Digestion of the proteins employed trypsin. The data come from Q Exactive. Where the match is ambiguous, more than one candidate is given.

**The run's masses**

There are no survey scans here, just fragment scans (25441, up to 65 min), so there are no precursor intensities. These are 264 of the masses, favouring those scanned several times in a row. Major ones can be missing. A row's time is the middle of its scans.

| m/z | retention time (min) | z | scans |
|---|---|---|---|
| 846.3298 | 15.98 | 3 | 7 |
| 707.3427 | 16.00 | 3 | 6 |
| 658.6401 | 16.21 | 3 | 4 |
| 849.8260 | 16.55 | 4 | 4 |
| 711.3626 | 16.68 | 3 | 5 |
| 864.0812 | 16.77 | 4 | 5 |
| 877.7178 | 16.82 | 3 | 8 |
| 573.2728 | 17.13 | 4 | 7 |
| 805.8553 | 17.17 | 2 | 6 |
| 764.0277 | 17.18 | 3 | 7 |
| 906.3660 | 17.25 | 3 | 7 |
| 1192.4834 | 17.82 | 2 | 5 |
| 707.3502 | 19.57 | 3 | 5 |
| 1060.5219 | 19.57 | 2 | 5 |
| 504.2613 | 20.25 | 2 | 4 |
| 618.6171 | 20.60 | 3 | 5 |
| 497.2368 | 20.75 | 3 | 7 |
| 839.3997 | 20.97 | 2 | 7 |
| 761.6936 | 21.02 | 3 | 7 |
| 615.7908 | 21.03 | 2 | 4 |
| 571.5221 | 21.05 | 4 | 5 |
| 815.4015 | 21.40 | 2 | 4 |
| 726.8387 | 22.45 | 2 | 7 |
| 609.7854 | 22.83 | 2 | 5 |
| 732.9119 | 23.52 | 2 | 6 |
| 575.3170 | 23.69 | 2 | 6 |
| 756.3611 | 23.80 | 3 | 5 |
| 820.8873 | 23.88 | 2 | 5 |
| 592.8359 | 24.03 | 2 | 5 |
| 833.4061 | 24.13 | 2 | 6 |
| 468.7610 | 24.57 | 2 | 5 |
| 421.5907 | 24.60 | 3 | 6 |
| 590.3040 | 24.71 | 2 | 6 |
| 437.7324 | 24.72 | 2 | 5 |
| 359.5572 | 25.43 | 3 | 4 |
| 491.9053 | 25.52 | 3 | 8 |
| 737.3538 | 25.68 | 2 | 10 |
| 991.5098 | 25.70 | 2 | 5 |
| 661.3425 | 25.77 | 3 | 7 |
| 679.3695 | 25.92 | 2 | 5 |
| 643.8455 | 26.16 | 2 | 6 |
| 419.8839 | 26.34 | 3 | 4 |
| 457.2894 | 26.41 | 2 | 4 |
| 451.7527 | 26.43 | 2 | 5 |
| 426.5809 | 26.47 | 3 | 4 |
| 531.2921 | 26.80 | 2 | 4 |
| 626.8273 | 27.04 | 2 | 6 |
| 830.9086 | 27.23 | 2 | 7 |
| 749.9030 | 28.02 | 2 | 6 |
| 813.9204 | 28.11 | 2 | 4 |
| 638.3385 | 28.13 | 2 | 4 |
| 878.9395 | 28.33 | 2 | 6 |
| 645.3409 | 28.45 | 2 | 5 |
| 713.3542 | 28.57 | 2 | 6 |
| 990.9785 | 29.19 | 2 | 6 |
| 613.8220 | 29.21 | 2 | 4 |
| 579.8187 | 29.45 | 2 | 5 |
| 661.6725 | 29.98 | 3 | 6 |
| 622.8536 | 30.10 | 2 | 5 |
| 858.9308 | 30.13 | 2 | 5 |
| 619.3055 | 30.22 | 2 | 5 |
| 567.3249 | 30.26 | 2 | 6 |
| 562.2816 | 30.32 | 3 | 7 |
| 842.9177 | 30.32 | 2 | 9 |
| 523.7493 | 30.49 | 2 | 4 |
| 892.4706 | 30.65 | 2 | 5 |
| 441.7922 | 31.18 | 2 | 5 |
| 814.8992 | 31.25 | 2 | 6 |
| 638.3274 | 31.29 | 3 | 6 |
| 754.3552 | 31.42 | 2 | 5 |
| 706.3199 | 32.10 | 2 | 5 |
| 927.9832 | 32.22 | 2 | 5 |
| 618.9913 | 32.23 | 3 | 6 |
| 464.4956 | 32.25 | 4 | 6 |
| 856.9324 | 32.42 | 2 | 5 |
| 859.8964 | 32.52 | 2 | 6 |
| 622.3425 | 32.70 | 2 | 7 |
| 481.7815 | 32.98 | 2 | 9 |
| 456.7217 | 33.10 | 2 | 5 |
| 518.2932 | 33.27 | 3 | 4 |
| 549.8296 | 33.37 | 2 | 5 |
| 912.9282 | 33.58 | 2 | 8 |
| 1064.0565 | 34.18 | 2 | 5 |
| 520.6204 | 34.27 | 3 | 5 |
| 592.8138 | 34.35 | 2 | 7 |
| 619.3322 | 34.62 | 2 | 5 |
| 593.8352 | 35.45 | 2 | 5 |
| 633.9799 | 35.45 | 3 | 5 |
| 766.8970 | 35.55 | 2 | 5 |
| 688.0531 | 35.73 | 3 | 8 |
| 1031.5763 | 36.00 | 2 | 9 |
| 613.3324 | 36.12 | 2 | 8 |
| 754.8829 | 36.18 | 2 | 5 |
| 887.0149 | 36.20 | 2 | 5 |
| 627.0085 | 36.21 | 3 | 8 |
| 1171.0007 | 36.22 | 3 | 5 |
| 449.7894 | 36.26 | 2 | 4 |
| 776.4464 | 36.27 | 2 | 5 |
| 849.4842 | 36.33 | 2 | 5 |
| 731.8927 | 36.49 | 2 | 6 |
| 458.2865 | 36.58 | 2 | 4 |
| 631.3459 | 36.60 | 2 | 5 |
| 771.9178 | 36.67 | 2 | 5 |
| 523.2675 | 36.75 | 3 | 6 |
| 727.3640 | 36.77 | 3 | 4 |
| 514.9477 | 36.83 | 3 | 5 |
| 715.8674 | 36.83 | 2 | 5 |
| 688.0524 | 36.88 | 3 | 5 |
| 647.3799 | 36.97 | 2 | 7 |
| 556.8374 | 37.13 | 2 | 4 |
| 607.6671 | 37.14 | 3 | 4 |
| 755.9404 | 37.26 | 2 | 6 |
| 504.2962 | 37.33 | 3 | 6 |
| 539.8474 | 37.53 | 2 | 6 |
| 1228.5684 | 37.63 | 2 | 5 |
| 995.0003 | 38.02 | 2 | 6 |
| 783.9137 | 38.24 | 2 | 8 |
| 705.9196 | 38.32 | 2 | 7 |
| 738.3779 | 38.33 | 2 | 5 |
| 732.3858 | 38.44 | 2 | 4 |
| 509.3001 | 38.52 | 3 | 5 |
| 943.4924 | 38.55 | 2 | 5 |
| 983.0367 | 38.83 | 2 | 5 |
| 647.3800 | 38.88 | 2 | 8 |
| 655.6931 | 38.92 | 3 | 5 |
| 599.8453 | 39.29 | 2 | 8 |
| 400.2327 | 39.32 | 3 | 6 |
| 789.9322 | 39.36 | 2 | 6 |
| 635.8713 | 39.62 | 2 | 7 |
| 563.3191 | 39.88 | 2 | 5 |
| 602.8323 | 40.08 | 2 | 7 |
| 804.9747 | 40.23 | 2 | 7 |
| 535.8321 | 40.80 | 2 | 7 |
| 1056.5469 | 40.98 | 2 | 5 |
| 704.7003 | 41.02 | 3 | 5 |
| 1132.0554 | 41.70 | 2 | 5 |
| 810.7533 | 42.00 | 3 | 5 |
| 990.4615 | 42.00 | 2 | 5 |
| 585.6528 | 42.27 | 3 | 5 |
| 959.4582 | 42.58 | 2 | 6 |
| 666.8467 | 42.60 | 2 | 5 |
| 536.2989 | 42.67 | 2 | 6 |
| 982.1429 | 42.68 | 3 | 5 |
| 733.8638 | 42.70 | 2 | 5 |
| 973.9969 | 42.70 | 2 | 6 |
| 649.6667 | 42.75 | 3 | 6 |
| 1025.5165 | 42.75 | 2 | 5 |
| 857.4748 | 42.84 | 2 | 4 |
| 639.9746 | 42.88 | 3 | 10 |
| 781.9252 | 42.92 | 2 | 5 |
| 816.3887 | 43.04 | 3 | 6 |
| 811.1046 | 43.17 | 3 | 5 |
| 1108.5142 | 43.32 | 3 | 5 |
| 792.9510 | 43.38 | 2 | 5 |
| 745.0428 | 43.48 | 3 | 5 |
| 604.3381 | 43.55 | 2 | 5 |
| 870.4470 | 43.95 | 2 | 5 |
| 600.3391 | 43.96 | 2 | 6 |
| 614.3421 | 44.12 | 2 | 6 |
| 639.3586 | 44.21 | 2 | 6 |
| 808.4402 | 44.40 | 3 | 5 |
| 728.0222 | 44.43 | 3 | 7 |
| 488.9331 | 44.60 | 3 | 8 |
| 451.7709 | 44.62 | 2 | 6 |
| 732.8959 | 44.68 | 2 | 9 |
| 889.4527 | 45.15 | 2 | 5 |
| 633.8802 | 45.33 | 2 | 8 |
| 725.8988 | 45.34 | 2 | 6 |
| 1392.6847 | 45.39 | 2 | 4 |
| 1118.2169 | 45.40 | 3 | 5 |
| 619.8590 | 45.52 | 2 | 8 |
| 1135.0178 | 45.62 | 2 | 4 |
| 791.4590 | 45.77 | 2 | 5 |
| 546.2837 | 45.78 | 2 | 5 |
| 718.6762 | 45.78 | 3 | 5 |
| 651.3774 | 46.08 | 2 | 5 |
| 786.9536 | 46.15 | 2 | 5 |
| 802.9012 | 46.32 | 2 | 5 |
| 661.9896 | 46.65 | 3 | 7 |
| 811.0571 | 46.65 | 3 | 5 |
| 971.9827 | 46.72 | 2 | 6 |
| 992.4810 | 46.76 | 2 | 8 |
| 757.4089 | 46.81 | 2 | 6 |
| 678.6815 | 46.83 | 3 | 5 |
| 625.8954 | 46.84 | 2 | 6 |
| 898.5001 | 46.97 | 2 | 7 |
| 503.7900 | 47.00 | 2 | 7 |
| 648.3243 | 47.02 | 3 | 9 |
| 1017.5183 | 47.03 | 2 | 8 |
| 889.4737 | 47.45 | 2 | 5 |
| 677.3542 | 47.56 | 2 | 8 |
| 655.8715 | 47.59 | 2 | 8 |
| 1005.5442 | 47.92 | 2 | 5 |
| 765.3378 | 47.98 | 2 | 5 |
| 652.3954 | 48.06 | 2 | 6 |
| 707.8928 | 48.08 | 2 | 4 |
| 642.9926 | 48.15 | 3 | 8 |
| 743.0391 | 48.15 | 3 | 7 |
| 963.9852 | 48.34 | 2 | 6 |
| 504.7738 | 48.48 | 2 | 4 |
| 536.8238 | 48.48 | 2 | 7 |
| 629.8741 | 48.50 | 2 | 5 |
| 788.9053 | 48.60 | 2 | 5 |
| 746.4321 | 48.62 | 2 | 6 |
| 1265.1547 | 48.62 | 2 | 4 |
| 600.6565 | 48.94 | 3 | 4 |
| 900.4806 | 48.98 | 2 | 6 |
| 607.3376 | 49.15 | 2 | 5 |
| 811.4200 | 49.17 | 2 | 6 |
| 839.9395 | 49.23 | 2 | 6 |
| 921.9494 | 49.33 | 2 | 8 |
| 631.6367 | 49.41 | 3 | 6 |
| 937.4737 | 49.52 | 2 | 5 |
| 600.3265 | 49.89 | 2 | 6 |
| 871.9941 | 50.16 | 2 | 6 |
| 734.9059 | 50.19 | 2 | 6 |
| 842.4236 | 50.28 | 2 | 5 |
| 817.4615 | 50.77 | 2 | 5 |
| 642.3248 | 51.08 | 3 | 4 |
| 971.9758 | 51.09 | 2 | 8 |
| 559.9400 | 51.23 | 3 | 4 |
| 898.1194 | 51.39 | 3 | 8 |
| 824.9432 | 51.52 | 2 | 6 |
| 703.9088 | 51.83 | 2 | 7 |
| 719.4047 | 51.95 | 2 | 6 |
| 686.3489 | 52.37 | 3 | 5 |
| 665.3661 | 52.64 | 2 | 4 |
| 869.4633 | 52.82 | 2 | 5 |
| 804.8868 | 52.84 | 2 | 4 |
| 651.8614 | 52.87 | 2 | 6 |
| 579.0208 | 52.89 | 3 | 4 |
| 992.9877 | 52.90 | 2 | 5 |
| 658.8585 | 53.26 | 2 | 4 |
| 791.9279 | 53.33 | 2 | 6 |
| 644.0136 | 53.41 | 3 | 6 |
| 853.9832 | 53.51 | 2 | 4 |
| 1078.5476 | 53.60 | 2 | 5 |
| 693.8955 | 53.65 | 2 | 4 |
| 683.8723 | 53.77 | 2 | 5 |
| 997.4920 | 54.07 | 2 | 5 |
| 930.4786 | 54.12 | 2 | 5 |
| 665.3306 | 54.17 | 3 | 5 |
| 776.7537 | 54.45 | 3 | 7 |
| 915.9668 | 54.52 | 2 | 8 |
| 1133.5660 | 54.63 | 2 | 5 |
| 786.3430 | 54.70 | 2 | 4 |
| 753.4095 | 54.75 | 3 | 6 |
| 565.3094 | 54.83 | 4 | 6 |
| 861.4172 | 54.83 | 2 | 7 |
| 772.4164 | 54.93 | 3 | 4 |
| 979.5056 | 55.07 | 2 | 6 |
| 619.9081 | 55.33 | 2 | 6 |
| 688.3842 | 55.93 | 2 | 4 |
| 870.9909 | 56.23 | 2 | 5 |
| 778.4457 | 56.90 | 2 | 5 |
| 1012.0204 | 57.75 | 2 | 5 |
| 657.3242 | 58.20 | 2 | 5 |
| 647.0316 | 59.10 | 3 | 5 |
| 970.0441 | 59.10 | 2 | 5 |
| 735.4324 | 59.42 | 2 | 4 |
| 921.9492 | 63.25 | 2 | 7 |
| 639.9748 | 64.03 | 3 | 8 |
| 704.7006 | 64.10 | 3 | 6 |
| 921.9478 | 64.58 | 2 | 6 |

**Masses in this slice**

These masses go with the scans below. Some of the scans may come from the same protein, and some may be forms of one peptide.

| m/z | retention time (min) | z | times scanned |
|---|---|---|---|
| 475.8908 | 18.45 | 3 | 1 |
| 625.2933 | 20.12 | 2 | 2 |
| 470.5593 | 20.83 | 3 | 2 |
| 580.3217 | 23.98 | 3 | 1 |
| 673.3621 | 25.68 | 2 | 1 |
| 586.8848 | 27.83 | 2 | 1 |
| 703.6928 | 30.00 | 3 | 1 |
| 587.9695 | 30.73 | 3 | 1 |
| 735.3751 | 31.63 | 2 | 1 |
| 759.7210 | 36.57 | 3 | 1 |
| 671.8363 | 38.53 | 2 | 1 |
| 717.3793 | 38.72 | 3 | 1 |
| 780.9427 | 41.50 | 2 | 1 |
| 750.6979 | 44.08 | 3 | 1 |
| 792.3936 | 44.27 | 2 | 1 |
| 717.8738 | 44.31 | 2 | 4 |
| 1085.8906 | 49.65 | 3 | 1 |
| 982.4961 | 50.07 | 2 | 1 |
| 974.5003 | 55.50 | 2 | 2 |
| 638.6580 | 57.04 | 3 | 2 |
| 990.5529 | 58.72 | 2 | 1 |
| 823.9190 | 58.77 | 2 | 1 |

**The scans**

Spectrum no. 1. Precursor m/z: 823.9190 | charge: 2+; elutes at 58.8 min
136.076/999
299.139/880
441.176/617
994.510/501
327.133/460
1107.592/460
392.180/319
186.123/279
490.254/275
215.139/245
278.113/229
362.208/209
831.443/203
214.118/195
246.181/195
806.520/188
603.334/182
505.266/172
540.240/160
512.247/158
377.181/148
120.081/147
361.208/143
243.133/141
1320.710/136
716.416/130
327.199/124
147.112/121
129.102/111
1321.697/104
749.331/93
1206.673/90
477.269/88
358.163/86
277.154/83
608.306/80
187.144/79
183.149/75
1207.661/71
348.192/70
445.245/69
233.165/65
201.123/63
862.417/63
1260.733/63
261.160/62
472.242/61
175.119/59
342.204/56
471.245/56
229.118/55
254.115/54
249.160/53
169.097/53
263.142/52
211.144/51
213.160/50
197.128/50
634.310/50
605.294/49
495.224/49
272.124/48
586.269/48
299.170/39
Peptide: YYNVIYDIIEDVK
Match probability: 99%
Other possibilities: none
Fragment matches: y1 (147.11); y2 (246.18); y3 (361.21); y4 (490.25); y5 (603.33); y6 (716.42); y7 (831.44); y8 (994.51); y9 (1107.59); y10 (1206.67); y11 (1320.71); b2 (327.13); b3 (441.18); b4 (540.24); y1-H2O (129.10); y4-H2O (472.24); a2 (299.14); a4 (512.25); internal NV-CO (186.12); internal DI-CO (201.12); internal VI (213.16); internal NV (214.12); internal IE-CO (215.14); internal DI (229.12); internal IE (243.13); internal IY-CO (249.16); internal IY (277.15); internal YN (278.11); internal DII (342.20); internal IED (358.16); internal YNV (377.18); internal IYD (392.18); internal DIIE (471.25); internal IYDI (505.27); immonium Y (136.08)

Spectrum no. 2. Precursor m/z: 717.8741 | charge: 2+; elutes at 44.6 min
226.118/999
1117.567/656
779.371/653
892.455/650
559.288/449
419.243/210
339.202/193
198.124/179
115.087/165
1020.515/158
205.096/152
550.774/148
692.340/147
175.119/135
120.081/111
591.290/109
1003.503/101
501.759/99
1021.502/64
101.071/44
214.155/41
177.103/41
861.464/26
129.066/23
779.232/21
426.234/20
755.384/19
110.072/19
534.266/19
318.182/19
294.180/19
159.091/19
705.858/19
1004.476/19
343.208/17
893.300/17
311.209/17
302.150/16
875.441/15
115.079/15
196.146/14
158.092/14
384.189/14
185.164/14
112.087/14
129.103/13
Peptide: FGIPQISTGDMLR
Match probability: 99%
Other possibilities: none
Fragment matches: y1 (175.12); y3 (419.24); y4 (534.27); y5 (591.29); y6 (692.34); y7 (779.37); y8 (892.46); y9 (1020.52); y10 (1117.57); y10^2 (559.29); b2 (205.10); b3 (318.18); y1-NH3 (158.09); y9-H2O^2 (501.76); y10-NH3^2 (550.77); a2 (177.10); internal PQ-CO (198.12); internal PQ (226.12); internal IPQ (339.20); internal PQIS (426.23); immonium Q (101.07); immonium R-NH3 (112.09); immonium F (120.08)

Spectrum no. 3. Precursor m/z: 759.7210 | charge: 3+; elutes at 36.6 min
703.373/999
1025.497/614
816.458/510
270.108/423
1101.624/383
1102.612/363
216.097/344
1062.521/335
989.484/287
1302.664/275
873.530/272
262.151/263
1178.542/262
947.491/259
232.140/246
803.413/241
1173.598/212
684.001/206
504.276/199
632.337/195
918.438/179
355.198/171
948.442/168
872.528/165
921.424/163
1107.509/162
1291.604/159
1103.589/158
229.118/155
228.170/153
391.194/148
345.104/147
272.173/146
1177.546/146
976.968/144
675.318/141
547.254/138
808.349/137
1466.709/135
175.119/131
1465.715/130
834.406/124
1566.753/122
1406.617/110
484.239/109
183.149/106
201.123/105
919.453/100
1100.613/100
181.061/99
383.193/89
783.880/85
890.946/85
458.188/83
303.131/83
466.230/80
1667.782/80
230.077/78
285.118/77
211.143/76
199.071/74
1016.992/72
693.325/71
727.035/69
Peptide: VKPGDLTTYEALADKQWEGR
Match probability: 99%
Other possibilities: none
Fragment matches: y1 (175.12); y2 (232.14); y4 (547.25); y5 (675.32); y6 (803.41); y7 (918.44); y8 (989.48); y10 (1173.60); y12 (1465.72); y13 (1566.75); y13^2 (783.88); y14 (1667.78); y14^2 (834.41); y15^2 (890.95); y17^2 (976.97); y18^2 (1025.50); y18^3 (684.00); b2 (228.17); y18-NH3^2 (1016.99); b2-NH3 (211.14); internal PGD (270.11); internal PGDL (383.19); internal PGDLT (484.24); y12 13C (1466.71)

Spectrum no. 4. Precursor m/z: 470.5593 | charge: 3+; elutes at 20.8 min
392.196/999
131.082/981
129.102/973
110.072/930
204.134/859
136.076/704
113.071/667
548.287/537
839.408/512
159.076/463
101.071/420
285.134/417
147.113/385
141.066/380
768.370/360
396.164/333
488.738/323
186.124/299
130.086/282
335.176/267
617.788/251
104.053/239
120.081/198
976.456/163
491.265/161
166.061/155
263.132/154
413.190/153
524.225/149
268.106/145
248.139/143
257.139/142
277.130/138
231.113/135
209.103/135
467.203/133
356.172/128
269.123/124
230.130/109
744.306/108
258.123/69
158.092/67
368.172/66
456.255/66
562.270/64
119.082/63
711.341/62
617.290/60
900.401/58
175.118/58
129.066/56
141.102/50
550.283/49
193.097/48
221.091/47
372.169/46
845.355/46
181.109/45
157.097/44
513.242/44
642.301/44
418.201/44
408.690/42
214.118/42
Peptide: GTQFHAGYGVGMGK
Match probability: 99%
Other possibilities: none
Fragment matches: y1 (147.11); y2 (204.13); y3 (335.18); y4 (392.20); y5 (491.27); y6 (548.29); y7 (711.34); y8 (768.37); y9 (839.41); y10 (976.46); y10^2 (488.74); y11^2 (562.27); b2 (159.08); b6 (642.30); y1-H2O (129.10); y1-NH3 (130.09); y2-H2O (186.12); y12-NH3^2 (617.79); b2-H2O (141.07); b3-H2O (269.12); b5-H2O^2 (277.13); b8-NH3 (845.36); a2 (131.08); internal AG (129.07); internal GV (157.10); internal HA-CO (181.11); internal GY-CO (193.10); internal HA (209.10); internal GVG (214.12); internal GY (221.09); internal FH-CO (257.14); internal FH (285.13); internal FHA (356.17); internal QFH (413.19); immonium Q (101.07); immonium M (104.05); immonium H (110.07); immonium F (120.08); immonium Y (136.08)

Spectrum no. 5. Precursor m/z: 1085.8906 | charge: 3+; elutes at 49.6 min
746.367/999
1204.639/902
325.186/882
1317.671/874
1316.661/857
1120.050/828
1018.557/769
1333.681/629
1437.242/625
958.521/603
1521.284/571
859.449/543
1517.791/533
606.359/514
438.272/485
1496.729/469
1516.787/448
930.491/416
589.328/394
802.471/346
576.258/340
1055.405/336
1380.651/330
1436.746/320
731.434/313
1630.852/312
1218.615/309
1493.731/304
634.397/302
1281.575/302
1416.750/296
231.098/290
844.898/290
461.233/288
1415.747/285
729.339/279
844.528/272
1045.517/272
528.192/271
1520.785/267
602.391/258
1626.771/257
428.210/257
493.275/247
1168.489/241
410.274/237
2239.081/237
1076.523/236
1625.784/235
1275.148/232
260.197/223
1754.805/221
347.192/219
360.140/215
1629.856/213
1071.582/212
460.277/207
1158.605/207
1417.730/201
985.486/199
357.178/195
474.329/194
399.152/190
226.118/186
Peptide: SQPAPLNLPVPPHNYESDDIIVIGLDKENA
Match probability: 90%
Other possibilities: none
Fragment matches: y4 (461.23); y5 (576.26); y7 (746.37); y8 (859.45); y9 (958.52); y20 (2239.08); y20^2 (1120.05); y26^2 (1436.75); y28^2 (1520.79); y7-NH3 (729.34); b24-H2O^2 (1275.15); b28-H2O^2 (1517.79); internal PLN (325.19); internal PLNL (438.27); internal PAPLN (493.28); internal PAPLNL (606.36); internal PLNLPV (634.40); y26^2 13C (1437.24); y28^2 13C (1521.28)

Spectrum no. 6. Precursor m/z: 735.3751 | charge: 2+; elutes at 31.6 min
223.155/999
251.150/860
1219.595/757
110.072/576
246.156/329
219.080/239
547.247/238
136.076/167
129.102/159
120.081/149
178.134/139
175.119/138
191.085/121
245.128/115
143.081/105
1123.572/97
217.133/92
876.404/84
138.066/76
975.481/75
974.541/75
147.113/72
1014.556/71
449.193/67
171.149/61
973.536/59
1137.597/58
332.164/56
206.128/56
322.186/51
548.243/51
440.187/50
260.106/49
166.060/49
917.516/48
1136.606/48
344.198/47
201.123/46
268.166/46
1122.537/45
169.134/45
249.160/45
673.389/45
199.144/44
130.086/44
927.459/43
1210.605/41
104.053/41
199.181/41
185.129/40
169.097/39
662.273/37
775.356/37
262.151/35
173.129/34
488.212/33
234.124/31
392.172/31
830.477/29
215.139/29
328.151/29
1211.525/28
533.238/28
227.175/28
Peptide: HLPFVTIDGEDAR
Match probability: 99%
Other possibilities: none
Fragment matches: y1 (175.12); y2 (246.16); y5 (547.25); y6 (662.27); y7 (775.36); y8 (876.40); y9 (975.48); y10 (1122.54); y11 (1219.60); b2 (251.15); a2 (223.16); internal VT-CO (173.13); internal VT (201.12); internal TI (215.14); internal PF-CO (217.13); internal PF (245.13); internal PFV (344.20); immonium H (110.07); immonium F (120.08)

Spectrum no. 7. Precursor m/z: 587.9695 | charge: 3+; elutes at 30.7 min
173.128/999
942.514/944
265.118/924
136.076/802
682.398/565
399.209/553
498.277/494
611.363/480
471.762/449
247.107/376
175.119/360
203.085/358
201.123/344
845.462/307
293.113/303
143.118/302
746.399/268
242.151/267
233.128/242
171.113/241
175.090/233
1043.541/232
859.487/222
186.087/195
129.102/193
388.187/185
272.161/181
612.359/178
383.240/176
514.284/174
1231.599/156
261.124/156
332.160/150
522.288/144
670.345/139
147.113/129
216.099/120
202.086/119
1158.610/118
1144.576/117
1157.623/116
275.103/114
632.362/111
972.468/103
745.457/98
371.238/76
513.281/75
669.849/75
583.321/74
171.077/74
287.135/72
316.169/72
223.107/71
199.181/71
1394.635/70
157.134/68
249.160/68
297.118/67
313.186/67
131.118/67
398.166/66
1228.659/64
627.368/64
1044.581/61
Peptide: EYLQANTPYALVSHR
Match probability: 99%
Other possibilities: none
Fragment matches: y1 (175.12); y3 (399.21); y4 (498.28); y5 (611.36); y6 (682.40); y7 (845.46); y8 (942.51); y8^2 (471.76); y9^2 (522.29); y10 (1157.62); y11 (1228.66); b2 (293.11); y9-H2O^2 (513.28); y12-H2O^2 (669.85); y12-NH3^2 (670.35); b2-H2O (275.10); b3-H2O (388.19); a2 (265.12); internal AN (186.09); internal NT (216.10); internal PY-CO (233.13); internal LQ (242.15); internal PY (261.12); internal ANT (287.14); internal LQA (313.19); internal PYA (332.16); immonium Y (136.08)
Likely co-fragmented peptide: TVAVYSTADTELMHVK (3+), giving y1 (147.11); b2 (201.12); b3 (272.16); y3 (383.24); y4 (514.28); y5 (627.37); y11 (1231.60)

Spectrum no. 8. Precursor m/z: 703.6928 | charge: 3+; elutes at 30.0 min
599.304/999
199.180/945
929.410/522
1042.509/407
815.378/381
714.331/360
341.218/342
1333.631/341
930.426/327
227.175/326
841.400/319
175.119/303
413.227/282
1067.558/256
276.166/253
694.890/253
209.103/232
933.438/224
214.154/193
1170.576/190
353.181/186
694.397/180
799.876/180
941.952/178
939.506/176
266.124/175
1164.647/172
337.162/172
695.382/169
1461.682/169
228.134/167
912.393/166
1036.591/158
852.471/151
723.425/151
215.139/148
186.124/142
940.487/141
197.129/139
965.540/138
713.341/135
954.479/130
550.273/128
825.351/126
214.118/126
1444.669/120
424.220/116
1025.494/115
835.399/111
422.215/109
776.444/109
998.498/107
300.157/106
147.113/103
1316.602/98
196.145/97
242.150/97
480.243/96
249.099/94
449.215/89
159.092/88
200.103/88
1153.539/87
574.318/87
Peptide: LLNVAHQYQLNTDWHTR
Match probability: 99%
Other possibilities: none
Fragment matches: y1 (175.12); y2 (276.17); y3 (413.23); y4 (599.30); y4^2 (300.16); y5 (714.33); y6 (815.38); y7 (929.41); y8 (1042.51); y9 (1170.58); y10 (1333.63); y11 (1461.68); y12^2 (799.88); y13^2 (835.40); y15^2 (941.95); y16^2 (998.50); b2 (227.18); b3 (341.22); b7 (776.44); b8 (939.51); b9 (1067.56); y7-NH3 (912.39); y8-NH3 (1025.49); y9-NH3 (1153.54); y10-NH3 (1316.60); y11-NH3 (1444.67); y15-NH3^2 (933.44); a2 (199.18); internal NV-CO (186.12); internal AH (209.10); internal NV (214.12); internal QL-CO (214.15); internal LN (228.13); internal QL (242.15); internal HQ (266.12); internal AHQ (337.16); internal NVAH (422.22); immonium W (159.09)

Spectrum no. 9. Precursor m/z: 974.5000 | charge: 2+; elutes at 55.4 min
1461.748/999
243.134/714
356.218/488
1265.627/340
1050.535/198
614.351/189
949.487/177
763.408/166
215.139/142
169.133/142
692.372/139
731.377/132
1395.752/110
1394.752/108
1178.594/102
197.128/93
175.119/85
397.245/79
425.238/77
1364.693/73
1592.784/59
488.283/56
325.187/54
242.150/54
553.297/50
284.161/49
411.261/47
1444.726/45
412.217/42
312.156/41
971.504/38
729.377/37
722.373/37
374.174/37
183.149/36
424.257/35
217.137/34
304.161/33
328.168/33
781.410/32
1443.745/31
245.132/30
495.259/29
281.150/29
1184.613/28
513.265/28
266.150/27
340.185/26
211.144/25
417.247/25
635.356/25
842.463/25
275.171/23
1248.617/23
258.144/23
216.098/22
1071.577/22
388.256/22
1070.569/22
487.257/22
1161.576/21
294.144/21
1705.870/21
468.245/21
Peptide: LELMPVSQTWAGFAIER
Match probability: 99%
Other possibilities: none
Fragment matches: y1 (175.12); y2 (304.16); y3 (417.25); y4 (488.28); y5 (635.36); y6 (692.37); y7 (763.41); y8 (949.49); y9 (1050.54); y10 (1178.59); y11 (1265.63); y12 (1364.69); y13 (1461.75); y13^2 (731.38); y14 (1592.78); y15 (1705.87); b2 (243.13); b3 (356.22); b4 (487.26); y10-NH3 (1161.58); y13-H2O (1443.75); y13-NH3 (1444.73); y13-H2O^2 (722.37); a2 (215.14); internal PV-CO (169.13); internal PV (197.13); internal SQ (216.10); internal LM-CO (217.14); internal LM (245.13); internal PVS-H2O (266.15); internal PVS (284.16); internal MPV (328.17); internal ELM (374.17); internal PVSQ (412.22); internal PVSQT (513.27)

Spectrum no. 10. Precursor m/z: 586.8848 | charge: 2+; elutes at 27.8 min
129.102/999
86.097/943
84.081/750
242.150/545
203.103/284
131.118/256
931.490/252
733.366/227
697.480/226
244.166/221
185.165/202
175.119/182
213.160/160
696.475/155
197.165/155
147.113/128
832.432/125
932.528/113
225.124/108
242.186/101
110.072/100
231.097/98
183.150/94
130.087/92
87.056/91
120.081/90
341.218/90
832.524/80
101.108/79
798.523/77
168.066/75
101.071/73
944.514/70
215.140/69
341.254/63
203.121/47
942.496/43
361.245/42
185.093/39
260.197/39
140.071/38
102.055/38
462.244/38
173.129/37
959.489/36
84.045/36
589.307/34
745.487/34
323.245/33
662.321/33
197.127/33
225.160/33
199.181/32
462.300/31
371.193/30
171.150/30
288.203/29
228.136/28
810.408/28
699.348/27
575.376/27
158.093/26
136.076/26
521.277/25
Peptide: KIISGVLTTLK
Match probability: 85%
Other possibilities: none
Fragment matches: y1 (147.11); y2 (260.20); y3 (361.25); y5 (575.38); b2 (242.19); y1-H2O (129.10); y1-NH3 (130.09); b2-NH3 (225.16); a1 (101.11); immonium K-NH3 (84.08); immonium L/I (86.10)

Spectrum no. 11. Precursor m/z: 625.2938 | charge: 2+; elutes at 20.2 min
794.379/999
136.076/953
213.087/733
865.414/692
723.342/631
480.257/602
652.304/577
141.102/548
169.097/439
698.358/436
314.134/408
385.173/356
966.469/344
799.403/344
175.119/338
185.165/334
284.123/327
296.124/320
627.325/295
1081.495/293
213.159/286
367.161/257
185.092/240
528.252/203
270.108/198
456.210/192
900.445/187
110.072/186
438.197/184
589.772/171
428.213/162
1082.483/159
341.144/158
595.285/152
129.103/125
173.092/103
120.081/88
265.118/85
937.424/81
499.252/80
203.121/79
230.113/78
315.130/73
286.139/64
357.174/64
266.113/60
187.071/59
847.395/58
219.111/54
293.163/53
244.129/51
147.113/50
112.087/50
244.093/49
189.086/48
Peptide: APDTAAAGDAFSR
Match probability: 99%
Other possibilities: none
Fragment matches: y1 (175.12); y4 (480.26); y5 (595.29); y6 (652.30); y7 (723.34); y8 (794.38); y9 (865.41); y10 (966.47); y11 (1081.50); y12^2 (589.77); b2 (169.10); b3 (284.12); b4 (385.17); b5 (456.21); y9-H2O (847.40); b3-H2O (266.11); b4-H2O (367.16); b5-H2O (438.20); a2 (141.10); a4 (357.17); a5 (428.21); internal TA (173.09); internal PD-CO (185.09); internal DA (187.07); internal PD (213.09); internal AF (219.11); internal AGD (244.09); internal TAA (244.13); internal PDT-H2O (296.12); internal PDT (314.13); internal AAGD (315.13); immonium R-NH3 (112.09); immonium F (120.08)

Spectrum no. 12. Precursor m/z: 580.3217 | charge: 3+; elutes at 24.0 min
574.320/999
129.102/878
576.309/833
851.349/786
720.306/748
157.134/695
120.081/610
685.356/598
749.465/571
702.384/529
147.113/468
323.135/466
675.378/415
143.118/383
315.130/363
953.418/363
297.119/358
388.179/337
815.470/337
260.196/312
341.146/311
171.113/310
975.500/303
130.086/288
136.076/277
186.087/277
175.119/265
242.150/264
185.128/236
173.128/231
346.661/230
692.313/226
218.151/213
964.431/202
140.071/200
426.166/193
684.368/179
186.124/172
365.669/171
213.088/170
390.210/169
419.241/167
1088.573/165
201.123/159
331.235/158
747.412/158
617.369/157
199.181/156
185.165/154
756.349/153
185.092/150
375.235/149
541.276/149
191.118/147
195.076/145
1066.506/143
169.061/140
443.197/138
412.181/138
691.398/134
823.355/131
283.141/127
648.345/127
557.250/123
Peptide: ETQFALDGKPAHIIAK
Match probability: 90%
Other possibilities: none
Fragment matches: y1 (147.11); y2 (218.15); y3 (331.24); y7 (749.47); y7^2 (375.24); y12^2 (617.37); y1-H2O (129.10); y1-NH3 (130.09); y2-NH3 (201.12); b2-H2O (213.09); b3-H2O (341.15); parent-H2O^3 (574.32); internal PAHI (419.24); immonium F (120.08)

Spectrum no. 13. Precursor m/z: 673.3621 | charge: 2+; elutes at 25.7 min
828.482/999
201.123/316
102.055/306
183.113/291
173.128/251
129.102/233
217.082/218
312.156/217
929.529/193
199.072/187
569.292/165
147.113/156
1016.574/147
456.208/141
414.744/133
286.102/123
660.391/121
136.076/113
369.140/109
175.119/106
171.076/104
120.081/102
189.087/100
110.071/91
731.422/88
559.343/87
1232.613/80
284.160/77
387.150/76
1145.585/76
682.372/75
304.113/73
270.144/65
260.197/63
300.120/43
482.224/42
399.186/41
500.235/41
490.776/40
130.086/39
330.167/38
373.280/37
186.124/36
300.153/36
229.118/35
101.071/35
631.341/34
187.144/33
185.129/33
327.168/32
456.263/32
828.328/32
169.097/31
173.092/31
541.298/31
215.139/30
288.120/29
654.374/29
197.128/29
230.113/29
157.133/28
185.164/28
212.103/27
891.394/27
Peptide: LSESTPATGELLK
Match probability: 99%
Other possibilities: none
Fragment matches: y1 (147.11); y2 (260.20); y3 (373.28); y5 (559.34); y6 (660.39); y7 (731.42); y8 (828.48); y8^2 (414.74); y9 (929.53); y10 (1016.57); b2 (201.12); b3 (330.17); y1-H2O (129.10); y1-NH3 (130.09); y9-H2O^2 (456.26); b2-H2O (183.11); b3-H2O (312.16); b4-H2O (399.19); b5-H2O (500.24); a2 (173.13); internal PA (169.10); internal ST-H2O (171.08); internal AT (173.09); internal ST (189.09); internal SE-H2O (199.07); internal ATG-H2O (212.10); internal SE (217.08); internal ATG (230.11); internal TPA (270.14); internal SES-H2O (286.10); internal TGE (288.12); internal GEL (300.15); internal SES (304.11); internal PATG (327.17); internal PATGE (456.21); internal PATGEL (569.29); immonium E (102.06)

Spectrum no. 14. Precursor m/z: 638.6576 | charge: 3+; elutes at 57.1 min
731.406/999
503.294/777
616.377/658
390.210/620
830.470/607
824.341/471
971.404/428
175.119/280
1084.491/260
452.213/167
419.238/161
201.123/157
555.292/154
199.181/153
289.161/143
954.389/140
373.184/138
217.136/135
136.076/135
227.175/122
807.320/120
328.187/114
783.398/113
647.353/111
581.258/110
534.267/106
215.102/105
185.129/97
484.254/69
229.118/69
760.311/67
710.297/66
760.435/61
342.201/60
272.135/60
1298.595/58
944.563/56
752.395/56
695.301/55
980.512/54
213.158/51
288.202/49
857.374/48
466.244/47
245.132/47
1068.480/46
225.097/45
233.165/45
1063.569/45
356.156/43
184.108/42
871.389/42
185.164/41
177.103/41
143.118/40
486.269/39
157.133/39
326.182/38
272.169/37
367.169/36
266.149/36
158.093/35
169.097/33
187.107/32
Peptide: NPPAGEEEFLVDLITNR
Match probability: 99%
Other possibilities: none
Fragment matches: y1 (175.12); y2 (289.16); y3 (390.21); y4 (503.29); y5 (616.38); y6 (731.41); y7 (830.47); b7 (695.30); b8 (824.34); b9 (971.40); b10 (1084.49); b12 (1298.60); y1-NH3 (158.09); y2-NH3 (272.14); y3-NH3 (373.18); y4-NH3 (486.27); b8-NH3 (807.32); b9-NH3 (954.39); a2 (184.11); internal PA (169.10); internal LV-CO (185.16); internal VD-CO (187.11); internal LI-CO (199.18); internal DL-CO (201.12); internal LV (213.16); internal VD (215.10); internal LI (227.18); internal DL (229.12); internal PPA (266.15); internal LVD (328.19); internal DLI (342.20); internal PPAGE (452.21); internal PPAGEE (581.26)

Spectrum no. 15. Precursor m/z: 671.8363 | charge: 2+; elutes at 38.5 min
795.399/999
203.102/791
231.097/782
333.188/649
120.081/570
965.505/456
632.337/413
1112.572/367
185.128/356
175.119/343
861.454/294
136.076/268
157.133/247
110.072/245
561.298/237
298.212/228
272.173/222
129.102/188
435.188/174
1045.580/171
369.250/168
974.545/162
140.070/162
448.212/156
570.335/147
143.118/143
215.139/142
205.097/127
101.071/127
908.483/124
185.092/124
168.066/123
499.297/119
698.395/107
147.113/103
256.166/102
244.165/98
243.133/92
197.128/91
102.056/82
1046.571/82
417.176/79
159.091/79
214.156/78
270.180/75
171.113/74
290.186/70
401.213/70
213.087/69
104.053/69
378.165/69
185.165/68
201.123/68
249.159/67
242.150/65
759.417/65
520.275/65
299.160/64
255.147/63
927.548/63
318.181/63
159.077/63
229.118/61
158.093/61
Peptide: SE[Methyl]FGIYALDTGR
Match probability: 85%
Other possibilities: none
Fragment matches: y1 (175.12); y3 (333.19); y4 (448.21); y5 (561.30); y6 (632.34); y7 (795.40); y8 (908.48); y9 (965.51); y10 (1112.57); b2 (231.10); b3 (378.17); b4 (435.19); y1-NH3 (158.09); b2-H2O (213.09); b4-H2O (417.18); a2 (203.10); internal GI-CO (143.12); internal AL-CO (157.13); internal TG (159.08); internal GI (171.11); internal AL (185.13); internal LD-CO (201.12); internal FG (205.10); internal LD (229.12); internal FGI (318.18); immonium F (120.08); immonium Y (136.08)

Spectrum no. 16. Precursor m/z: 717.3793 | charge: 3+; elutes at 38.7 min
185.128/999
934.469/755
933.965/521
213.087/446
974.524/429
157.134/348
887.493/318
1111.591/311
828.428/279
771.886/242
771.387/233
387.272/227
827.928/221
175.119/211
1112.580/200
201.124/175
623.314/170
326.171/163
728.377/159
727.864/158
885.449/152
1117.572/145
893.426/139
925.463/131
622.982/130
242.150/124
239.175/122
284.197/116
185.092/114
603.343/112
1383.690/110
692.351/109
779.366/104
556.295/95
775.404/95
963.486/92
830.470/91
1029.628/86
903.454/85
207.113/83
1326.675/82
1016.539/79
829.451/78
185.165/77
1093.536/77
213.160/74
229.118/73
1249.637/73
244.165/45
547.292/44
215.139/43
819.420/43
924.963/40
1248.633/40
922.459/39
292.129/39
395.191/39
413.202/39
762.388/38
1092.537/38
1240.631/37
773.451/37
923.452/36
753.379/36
Peptide: IAVPDLSAGSQHSGGGITDVLR
Match probability: 99%
Other possibilities: none
Fragment matches: y1 (175.12); y3 (387.27); y5 (603.34); y7 (773.45); y8 (830.47); y9 (887.49); y10 (974.52); y11 (1111.59); y11^2 (556.30); y13 (1326.68); y14 (1383.69); y14^2 (692.35); y15^2 (727.86); y16^2 (771.39); y17^2 (827.93); y18^2 (885.45); y19^2 (933.97); y19^3 (622.98); b2 (185.13); b3 (284.20); y11-H2O^2 (547.29); y16-H2O^2 (762.39); y17-NH3^2 (819.42); y19-H2O^2 (924.96); y19-NH3^2 (925.46); b13-H2O^2 (623.31); b20-NH3^2 (923.45); a2 (157.13); internal PD-CO (185.09); internal VL-CO (185.17); internal LS (201.12); internal PD (213.09); internal VL (213.16); internal IT (215.14); internal DL (229.12); internal PDL (326.17); internal PDLS (413.20); y16^2 13C (771.89); y17^2 13C (828.43); y19^2 13C (934.47)

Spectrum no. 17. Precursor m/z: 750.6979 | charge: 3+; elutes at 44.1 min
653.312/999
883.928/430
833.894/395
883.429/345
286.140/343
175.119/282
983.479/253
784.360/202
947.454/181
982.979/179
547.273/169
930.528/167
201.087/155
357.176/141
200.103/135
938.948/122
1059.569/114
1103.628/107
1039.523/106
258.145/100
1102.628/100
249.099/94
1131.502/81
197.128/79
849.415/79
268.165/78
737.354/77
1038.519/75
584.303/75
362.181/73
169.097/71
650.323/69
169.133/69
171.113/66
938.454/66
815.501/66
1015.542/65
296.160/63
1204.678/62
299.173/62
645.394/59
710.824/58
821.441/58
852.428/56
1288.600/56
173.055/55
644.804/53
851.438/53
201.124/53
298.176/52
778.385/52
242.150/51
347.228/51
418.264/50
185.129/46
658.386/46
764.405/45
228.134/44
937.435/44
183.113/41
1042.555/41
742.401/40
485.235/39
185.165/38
Peptide: DGLAQVVFDPDRAESFAAADR
Match probability: 99%
Other possibilities: none
Fragment matches: y1 (175.12); y6 (650.32); y7 (737.35); y9 (937.44); y10^2 (547.27); y12^2 (653.31); y13^2 (710.82); y14^2 (784.36); y15^2 (833.89); y16^2 (883.43); y17^2 (947.45); y18^2 (982.98); y19^2 (1039.52); b2 (173.06); b3 (286.14); b4 (357.18); b5 (485.24); b6 (584.30); y12-NH3 (1288.60); y12-NH3^2 (644.80); y17-H2O^2 (938.45); y17-NH3^2 (938.95); a3 (258.15); internal GL (171.11); internal LA (185.13); internal AQ (200.10); internal AE (201.09); internal QV (228.13); internal GLA (242.15); internal AQV (299.17); y16^2 13C (883.93); y18^2 13C (983.48)

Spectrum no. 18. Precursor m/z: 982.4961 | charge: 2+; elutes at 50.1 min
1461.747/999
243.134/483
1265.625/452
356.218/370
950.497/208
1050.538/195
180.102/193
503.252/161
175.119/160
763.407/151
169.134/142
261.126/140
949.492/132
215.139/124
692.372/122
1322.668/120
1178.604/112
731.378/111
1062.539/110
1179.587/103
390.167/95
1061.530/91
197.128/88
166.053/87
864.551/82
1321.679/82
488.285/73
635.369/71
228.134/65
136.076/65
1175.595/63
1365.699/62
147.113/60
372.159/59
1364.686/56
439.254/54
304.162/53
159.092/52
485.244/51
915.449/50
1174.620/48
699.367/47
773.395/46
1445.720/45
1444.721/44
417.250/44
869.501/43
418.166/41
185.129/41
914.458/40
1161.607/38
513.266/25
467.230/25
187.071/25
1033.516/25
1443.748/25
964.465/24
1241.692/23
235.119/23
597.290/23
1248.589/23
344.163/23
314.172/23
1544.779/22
Relative to scan 9, the neutral mass is about 15.99 Da heavier. The peaks in common include scan 9's y7, y8, y9, y10, y11, y12, y13 and y13^2. Shifted by that mass: scan 9's b4 to 503.25.
Peptide: LELM[Oxidation]PVSQTWAGFAIER
Match probability: 99%
Other possibilities: none
Fragment matches: y1 (175.12); y2 (304.16); y3 (417.25); y4 (488.29); y6 (692.37); y7 (763.41); y8 (949.49); y9 (1050.54); y10 (1178.60); y11 (1265.63); y12 (1364.69); y13 (1461.75); y13^2 (731.38); b2 (243.13); b3 (356.22); b4 (503.25); b6 (699.37); b8 (914.46); y9-NH3 (1033.52); y11-NH3 (1248.59); y13-H2O (1443.75); y13-NH3 (1444.72); y14-CH4SO (1544.78); b4-CH4SO (439.25); b4-H2O (485.24); a2 (215.14); parent-CH4SO^2 (950.50); internal PV-CO (169.13); internal AI (185.13); internal PV (197.13); internal LM[Oxidation] (261.13); internal AIE (314.17); internal M[Oxidation]PV (344.16); internal ELM[Oxidation]-H2O (372.16); internal ELM[Oxidation] (390.17); internal PVSQT (513.27); immonium W (159.09); y12 13C (1365.70); y13-NH3 13C (1445.72)

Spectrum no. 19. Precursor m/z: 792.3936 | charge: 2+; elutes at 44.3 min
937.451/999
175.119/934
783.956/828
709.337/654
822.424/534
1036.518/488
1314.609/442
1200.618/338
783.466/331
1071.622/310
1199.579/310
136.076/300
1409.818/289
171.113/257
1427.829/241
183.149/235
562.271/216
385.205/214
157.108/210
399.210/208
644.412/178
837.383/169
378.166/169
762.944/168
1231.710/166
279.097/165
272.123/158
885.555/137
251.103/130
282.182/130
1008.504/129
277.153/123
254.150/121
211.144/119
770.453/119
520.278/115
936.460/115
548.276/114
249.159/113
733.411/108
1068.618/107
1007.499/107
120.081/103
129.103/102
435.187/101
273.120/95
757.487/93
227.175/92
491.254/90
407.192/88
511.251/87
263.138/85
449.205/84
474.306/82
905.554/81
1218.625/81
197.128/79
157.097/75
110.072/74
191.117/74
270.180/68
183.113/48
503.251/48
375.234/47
Peptide: LGVDYVDIFYSHR
Match probability: 99%
Other possibilities: none
Fragment matches: y1 (175.12); y3 (399.21); y4 (562.27); y5 (709.34); y6 (822.42); y7 (937.45); y8 (1036.52); y9 (1199.58); y10 (1314.61); b2 (171.11); b3 (270.18); b4 (385.21); b5 (548.28); y1-H2O (157.11); a5 (520.28); internal GV-CO (129.10); internal GV (157.10); internal YS (251.10); internal YV (263.14); internal GVD (272.12); internal DY (279.10); internal VDY (378.17); internal GVDY (435.19); internal IFYS (511.25); immonium H (110.07); immonium F (120.08); immonium Y (136.08)
Likely co-fragmented peptide: LTGLEGEQLGIVSLR (2+), giving y3 (375.23); y4 (474.31); y6 (644.41); y7 (757.49); y8 (885.56)

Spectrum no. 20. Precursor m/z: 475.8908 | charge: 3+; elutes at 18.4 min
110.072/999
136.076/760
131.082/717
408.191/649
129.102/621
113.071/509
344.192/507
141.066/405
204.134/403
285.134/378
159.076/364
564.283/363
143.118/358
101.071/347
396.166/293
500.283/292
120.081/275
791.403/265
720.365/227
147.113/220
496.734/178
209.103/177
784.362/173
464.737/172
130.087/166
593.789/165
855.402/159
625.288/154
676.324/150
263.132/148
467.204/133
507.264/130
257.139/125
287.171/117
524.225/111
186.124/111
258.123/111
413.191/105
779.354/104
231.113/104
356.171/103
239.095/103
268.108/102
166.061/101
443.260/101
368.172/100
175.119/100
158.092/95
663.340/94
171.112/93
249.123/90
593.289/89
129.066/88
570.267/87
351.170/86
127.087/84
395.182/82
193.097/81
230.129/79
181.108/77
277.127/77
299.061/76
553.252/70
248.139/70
Against scan 4, the neutral mass is about 15.99 Da heavier. Recurring here: that scan's b2, y1 and y2. Shifted by that mass: that scan's y3 to 351.17, y4 to 408.19, y5 to 507.26, y6 to 564.28, y8 to 784.36.
Peptide: GTQFHAGYGVGM[Oxidation]GK
Match probability: 99%
Other possibilities: none
Fragment matches: y1 (147.11); y2 (204.13); y3 (351.17); y4 (408.19); y5 (507.26); y6 (564.28); y8 (784.36); y9 (855.40); y10^2 (496.73); y11^2 (570.27); b2 (159.08); y1-H2O (129.10); y1-NH3 (130.09); y2-H2O (186.12); y3-CH4SO (287.17); y4-CH4SO (344.19); y5-CH4SO (443.26); y6-CH4SO (500.28); y8-CH4SO (720.37); y9-CH4SO (791.40); y10-CH4SO^2 (464.74); b2-H2O (141.07); b5-H2O (553.25); b5-H2O^2 (277.13); a2 (131.08); internal AG (129.07); internal HA-CO (181.11); internal HA (209.10); internal FH-CO (257.14); internal FH (285.13); internal FHA (356.17); internal QFH (413.19); immonium Q (101.07); immonium H (110.07); immonium F (120.08); immonium Y (136.08)

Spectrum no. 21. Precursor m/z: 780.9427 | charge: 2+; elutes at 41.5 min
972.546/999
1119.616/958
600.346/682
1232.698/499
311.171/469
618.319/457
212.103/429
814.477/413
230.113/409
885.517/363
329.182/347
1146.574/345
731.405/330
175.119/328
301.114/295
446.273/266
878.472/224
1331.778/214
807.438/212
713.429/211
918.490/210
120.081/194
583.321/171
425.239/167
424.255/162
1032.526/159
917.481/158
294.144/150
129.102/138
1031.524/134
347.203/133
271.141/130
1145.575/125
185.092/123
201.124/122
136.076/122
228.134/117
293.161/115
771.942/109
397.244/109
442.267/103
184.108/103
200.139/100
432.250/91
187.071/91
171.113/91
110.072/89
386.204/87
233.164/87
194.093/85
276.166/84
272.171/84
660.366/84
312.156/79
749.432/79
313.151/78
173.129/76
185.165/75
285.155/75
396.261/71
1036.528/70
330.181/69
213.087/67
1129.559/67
Peptide: QTVLFSATLPQSIR
Match probability: 99%
Other possibilities: none
Fragment matches: y1 (175.12); y5 (600.35); y6 (713.43); y7 (814.48); y8 (885.52); y9 (972.55); y10 (1119.62); y11 (1232.70); y12 (1331.78); b2 (230.11); b3 (329.18); b4 (442.27); y5-NH3 (583.32); b2-H2O (212.10); b2-NH3 (213.09); b3-H2O (311.17); b3-NH3 (312.16); b4-H2O (424.26); b4-NH3 (425.24); parent-H2O^2 (771.94); internal TV-CO (173.13); internal TV (201.12); internal PQS (313.15); immonium F (120.08)
Likely co-fragmented peptide: ADNLNNWLGDVATR (2+), giving b2 (187.07); y2 (276.17); b3 (301.11); y3 (347.20); y4 (446.27); y6 (618.32); y7 (731.41); y8 (917.48); y9 (1031.52); y10 (1145.58)

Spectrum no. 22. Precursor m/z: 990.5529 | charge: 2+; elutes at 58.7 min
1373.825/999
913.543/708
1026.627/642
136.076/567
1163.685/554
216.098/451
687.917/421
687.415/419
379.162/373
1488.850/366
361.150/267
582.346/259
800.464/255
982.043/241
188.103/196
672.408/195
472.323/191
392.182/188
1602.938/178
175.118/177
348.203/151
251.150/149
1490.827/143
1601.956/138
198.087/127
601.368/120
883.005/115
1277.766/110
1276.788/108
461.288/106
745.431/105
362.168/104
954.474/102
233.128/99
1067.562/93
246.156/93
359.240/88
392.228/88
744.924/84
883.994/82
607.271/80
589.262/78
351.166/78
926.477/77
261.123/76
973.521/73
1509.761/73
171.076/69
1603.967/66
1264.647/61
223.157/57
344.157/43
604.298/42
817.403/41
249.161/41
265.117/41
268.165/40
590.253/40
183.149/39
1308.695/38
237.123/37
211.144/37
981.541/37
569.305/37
Peptide: NTYLDPLHLLQAELLAR
Match probability: 99%
Other possibilities: none
Fragment matches: y1 (175.12); y2 (246.16); y3 (359.24); y4 (472.32); y5 (601.37); y6 (672.41); y7 (800.46); y8 (913.54); y9 (1026.63); y10 (1163.69); y10^2 (582.35); y11 (1276.79); y12 (1373.83); y12^2 (687.42); y13 (1488.85); y13^2 (744.92); y14 (1601.96); y15^2 (883.01); b2 (216.10); b3 (379.16); b5 (607.27); b7 (817.40); b8 (954.47); b9 (1067.56); b11 (1308.70); b2-H2O (198.09); b3-H2O (361.15); b5-H2O (589.26); b5-NH3 (590.25); a2 (188.10); a3 (351.17); a8 (926.48); parent-H2O^2 (981.54); parent-NH3^2 (982.04); internal PL-CO (183.15); internal PL (211.14); internal LH-CO (223.16); internal TY-CO (237.12); internal LH (251.15); internal TY (265.12); internal PLH (348.20); internal YLD (392.18); internal PLHL (461.29); immonium Y (136.08); y12^2 13C (687.92); y13^2 13C (745.43)

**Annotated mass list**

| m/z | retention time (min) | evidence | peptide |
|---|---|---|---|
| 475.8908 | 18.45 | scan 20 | GTQFHAGYGVGM[Oxidation]GK |
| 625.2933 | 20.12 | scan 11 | APDTAAAGDAFSR |
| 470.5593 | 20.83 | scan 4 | GTQFHAGYGVGMGK |
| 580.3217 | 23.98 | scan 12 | ETQFALDGKPAHIIAK |
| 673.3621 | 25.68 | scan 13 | LSESTPATGELLK |
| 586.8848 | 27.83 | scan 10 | KIISGVLTTLK |
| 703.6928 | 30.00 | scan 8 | LLNVAHQYQLNTDWHTR |
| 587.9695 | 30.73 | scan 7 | EYLQANTPYALVSHR |
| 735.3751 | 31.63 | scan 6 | HLPFVTIDGEDAR |
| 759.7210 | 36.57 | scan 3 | VKPGDLTTYEALADKQWEGR |
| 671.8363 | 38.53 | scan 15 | SE[Methyl]FGIYALDTGR |
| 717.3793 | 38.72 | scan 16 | IAVPDLSAGSQHSGGGITDVLR |
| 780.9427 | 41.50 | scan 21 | QTVLFSATLPQSIR |
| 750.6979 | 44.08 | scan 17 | DGLAQVVFDPDRAESFAAADR |
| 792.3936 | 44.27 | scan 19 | LGVDYVDIFYSHR |
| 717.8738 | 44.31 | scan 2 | FGIPQISTGDMLR |
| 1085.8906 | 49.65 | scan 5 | SQPAPLNLPVPPHNYESDDIIVIGLDKENA |
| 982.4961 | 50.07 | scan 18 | LELM[Oxidation]PVSQTWAGFAIER |
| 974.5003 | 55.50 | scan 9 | LELMPVSQTWAGFAIER |
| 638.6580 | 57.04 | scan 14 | NPPAGEEEFLVDLITNR |
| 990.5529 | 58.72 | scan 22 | NTYLDPLHLLQAELLAR |
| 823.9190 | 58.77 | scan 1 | YYNVIYDIIEDVK |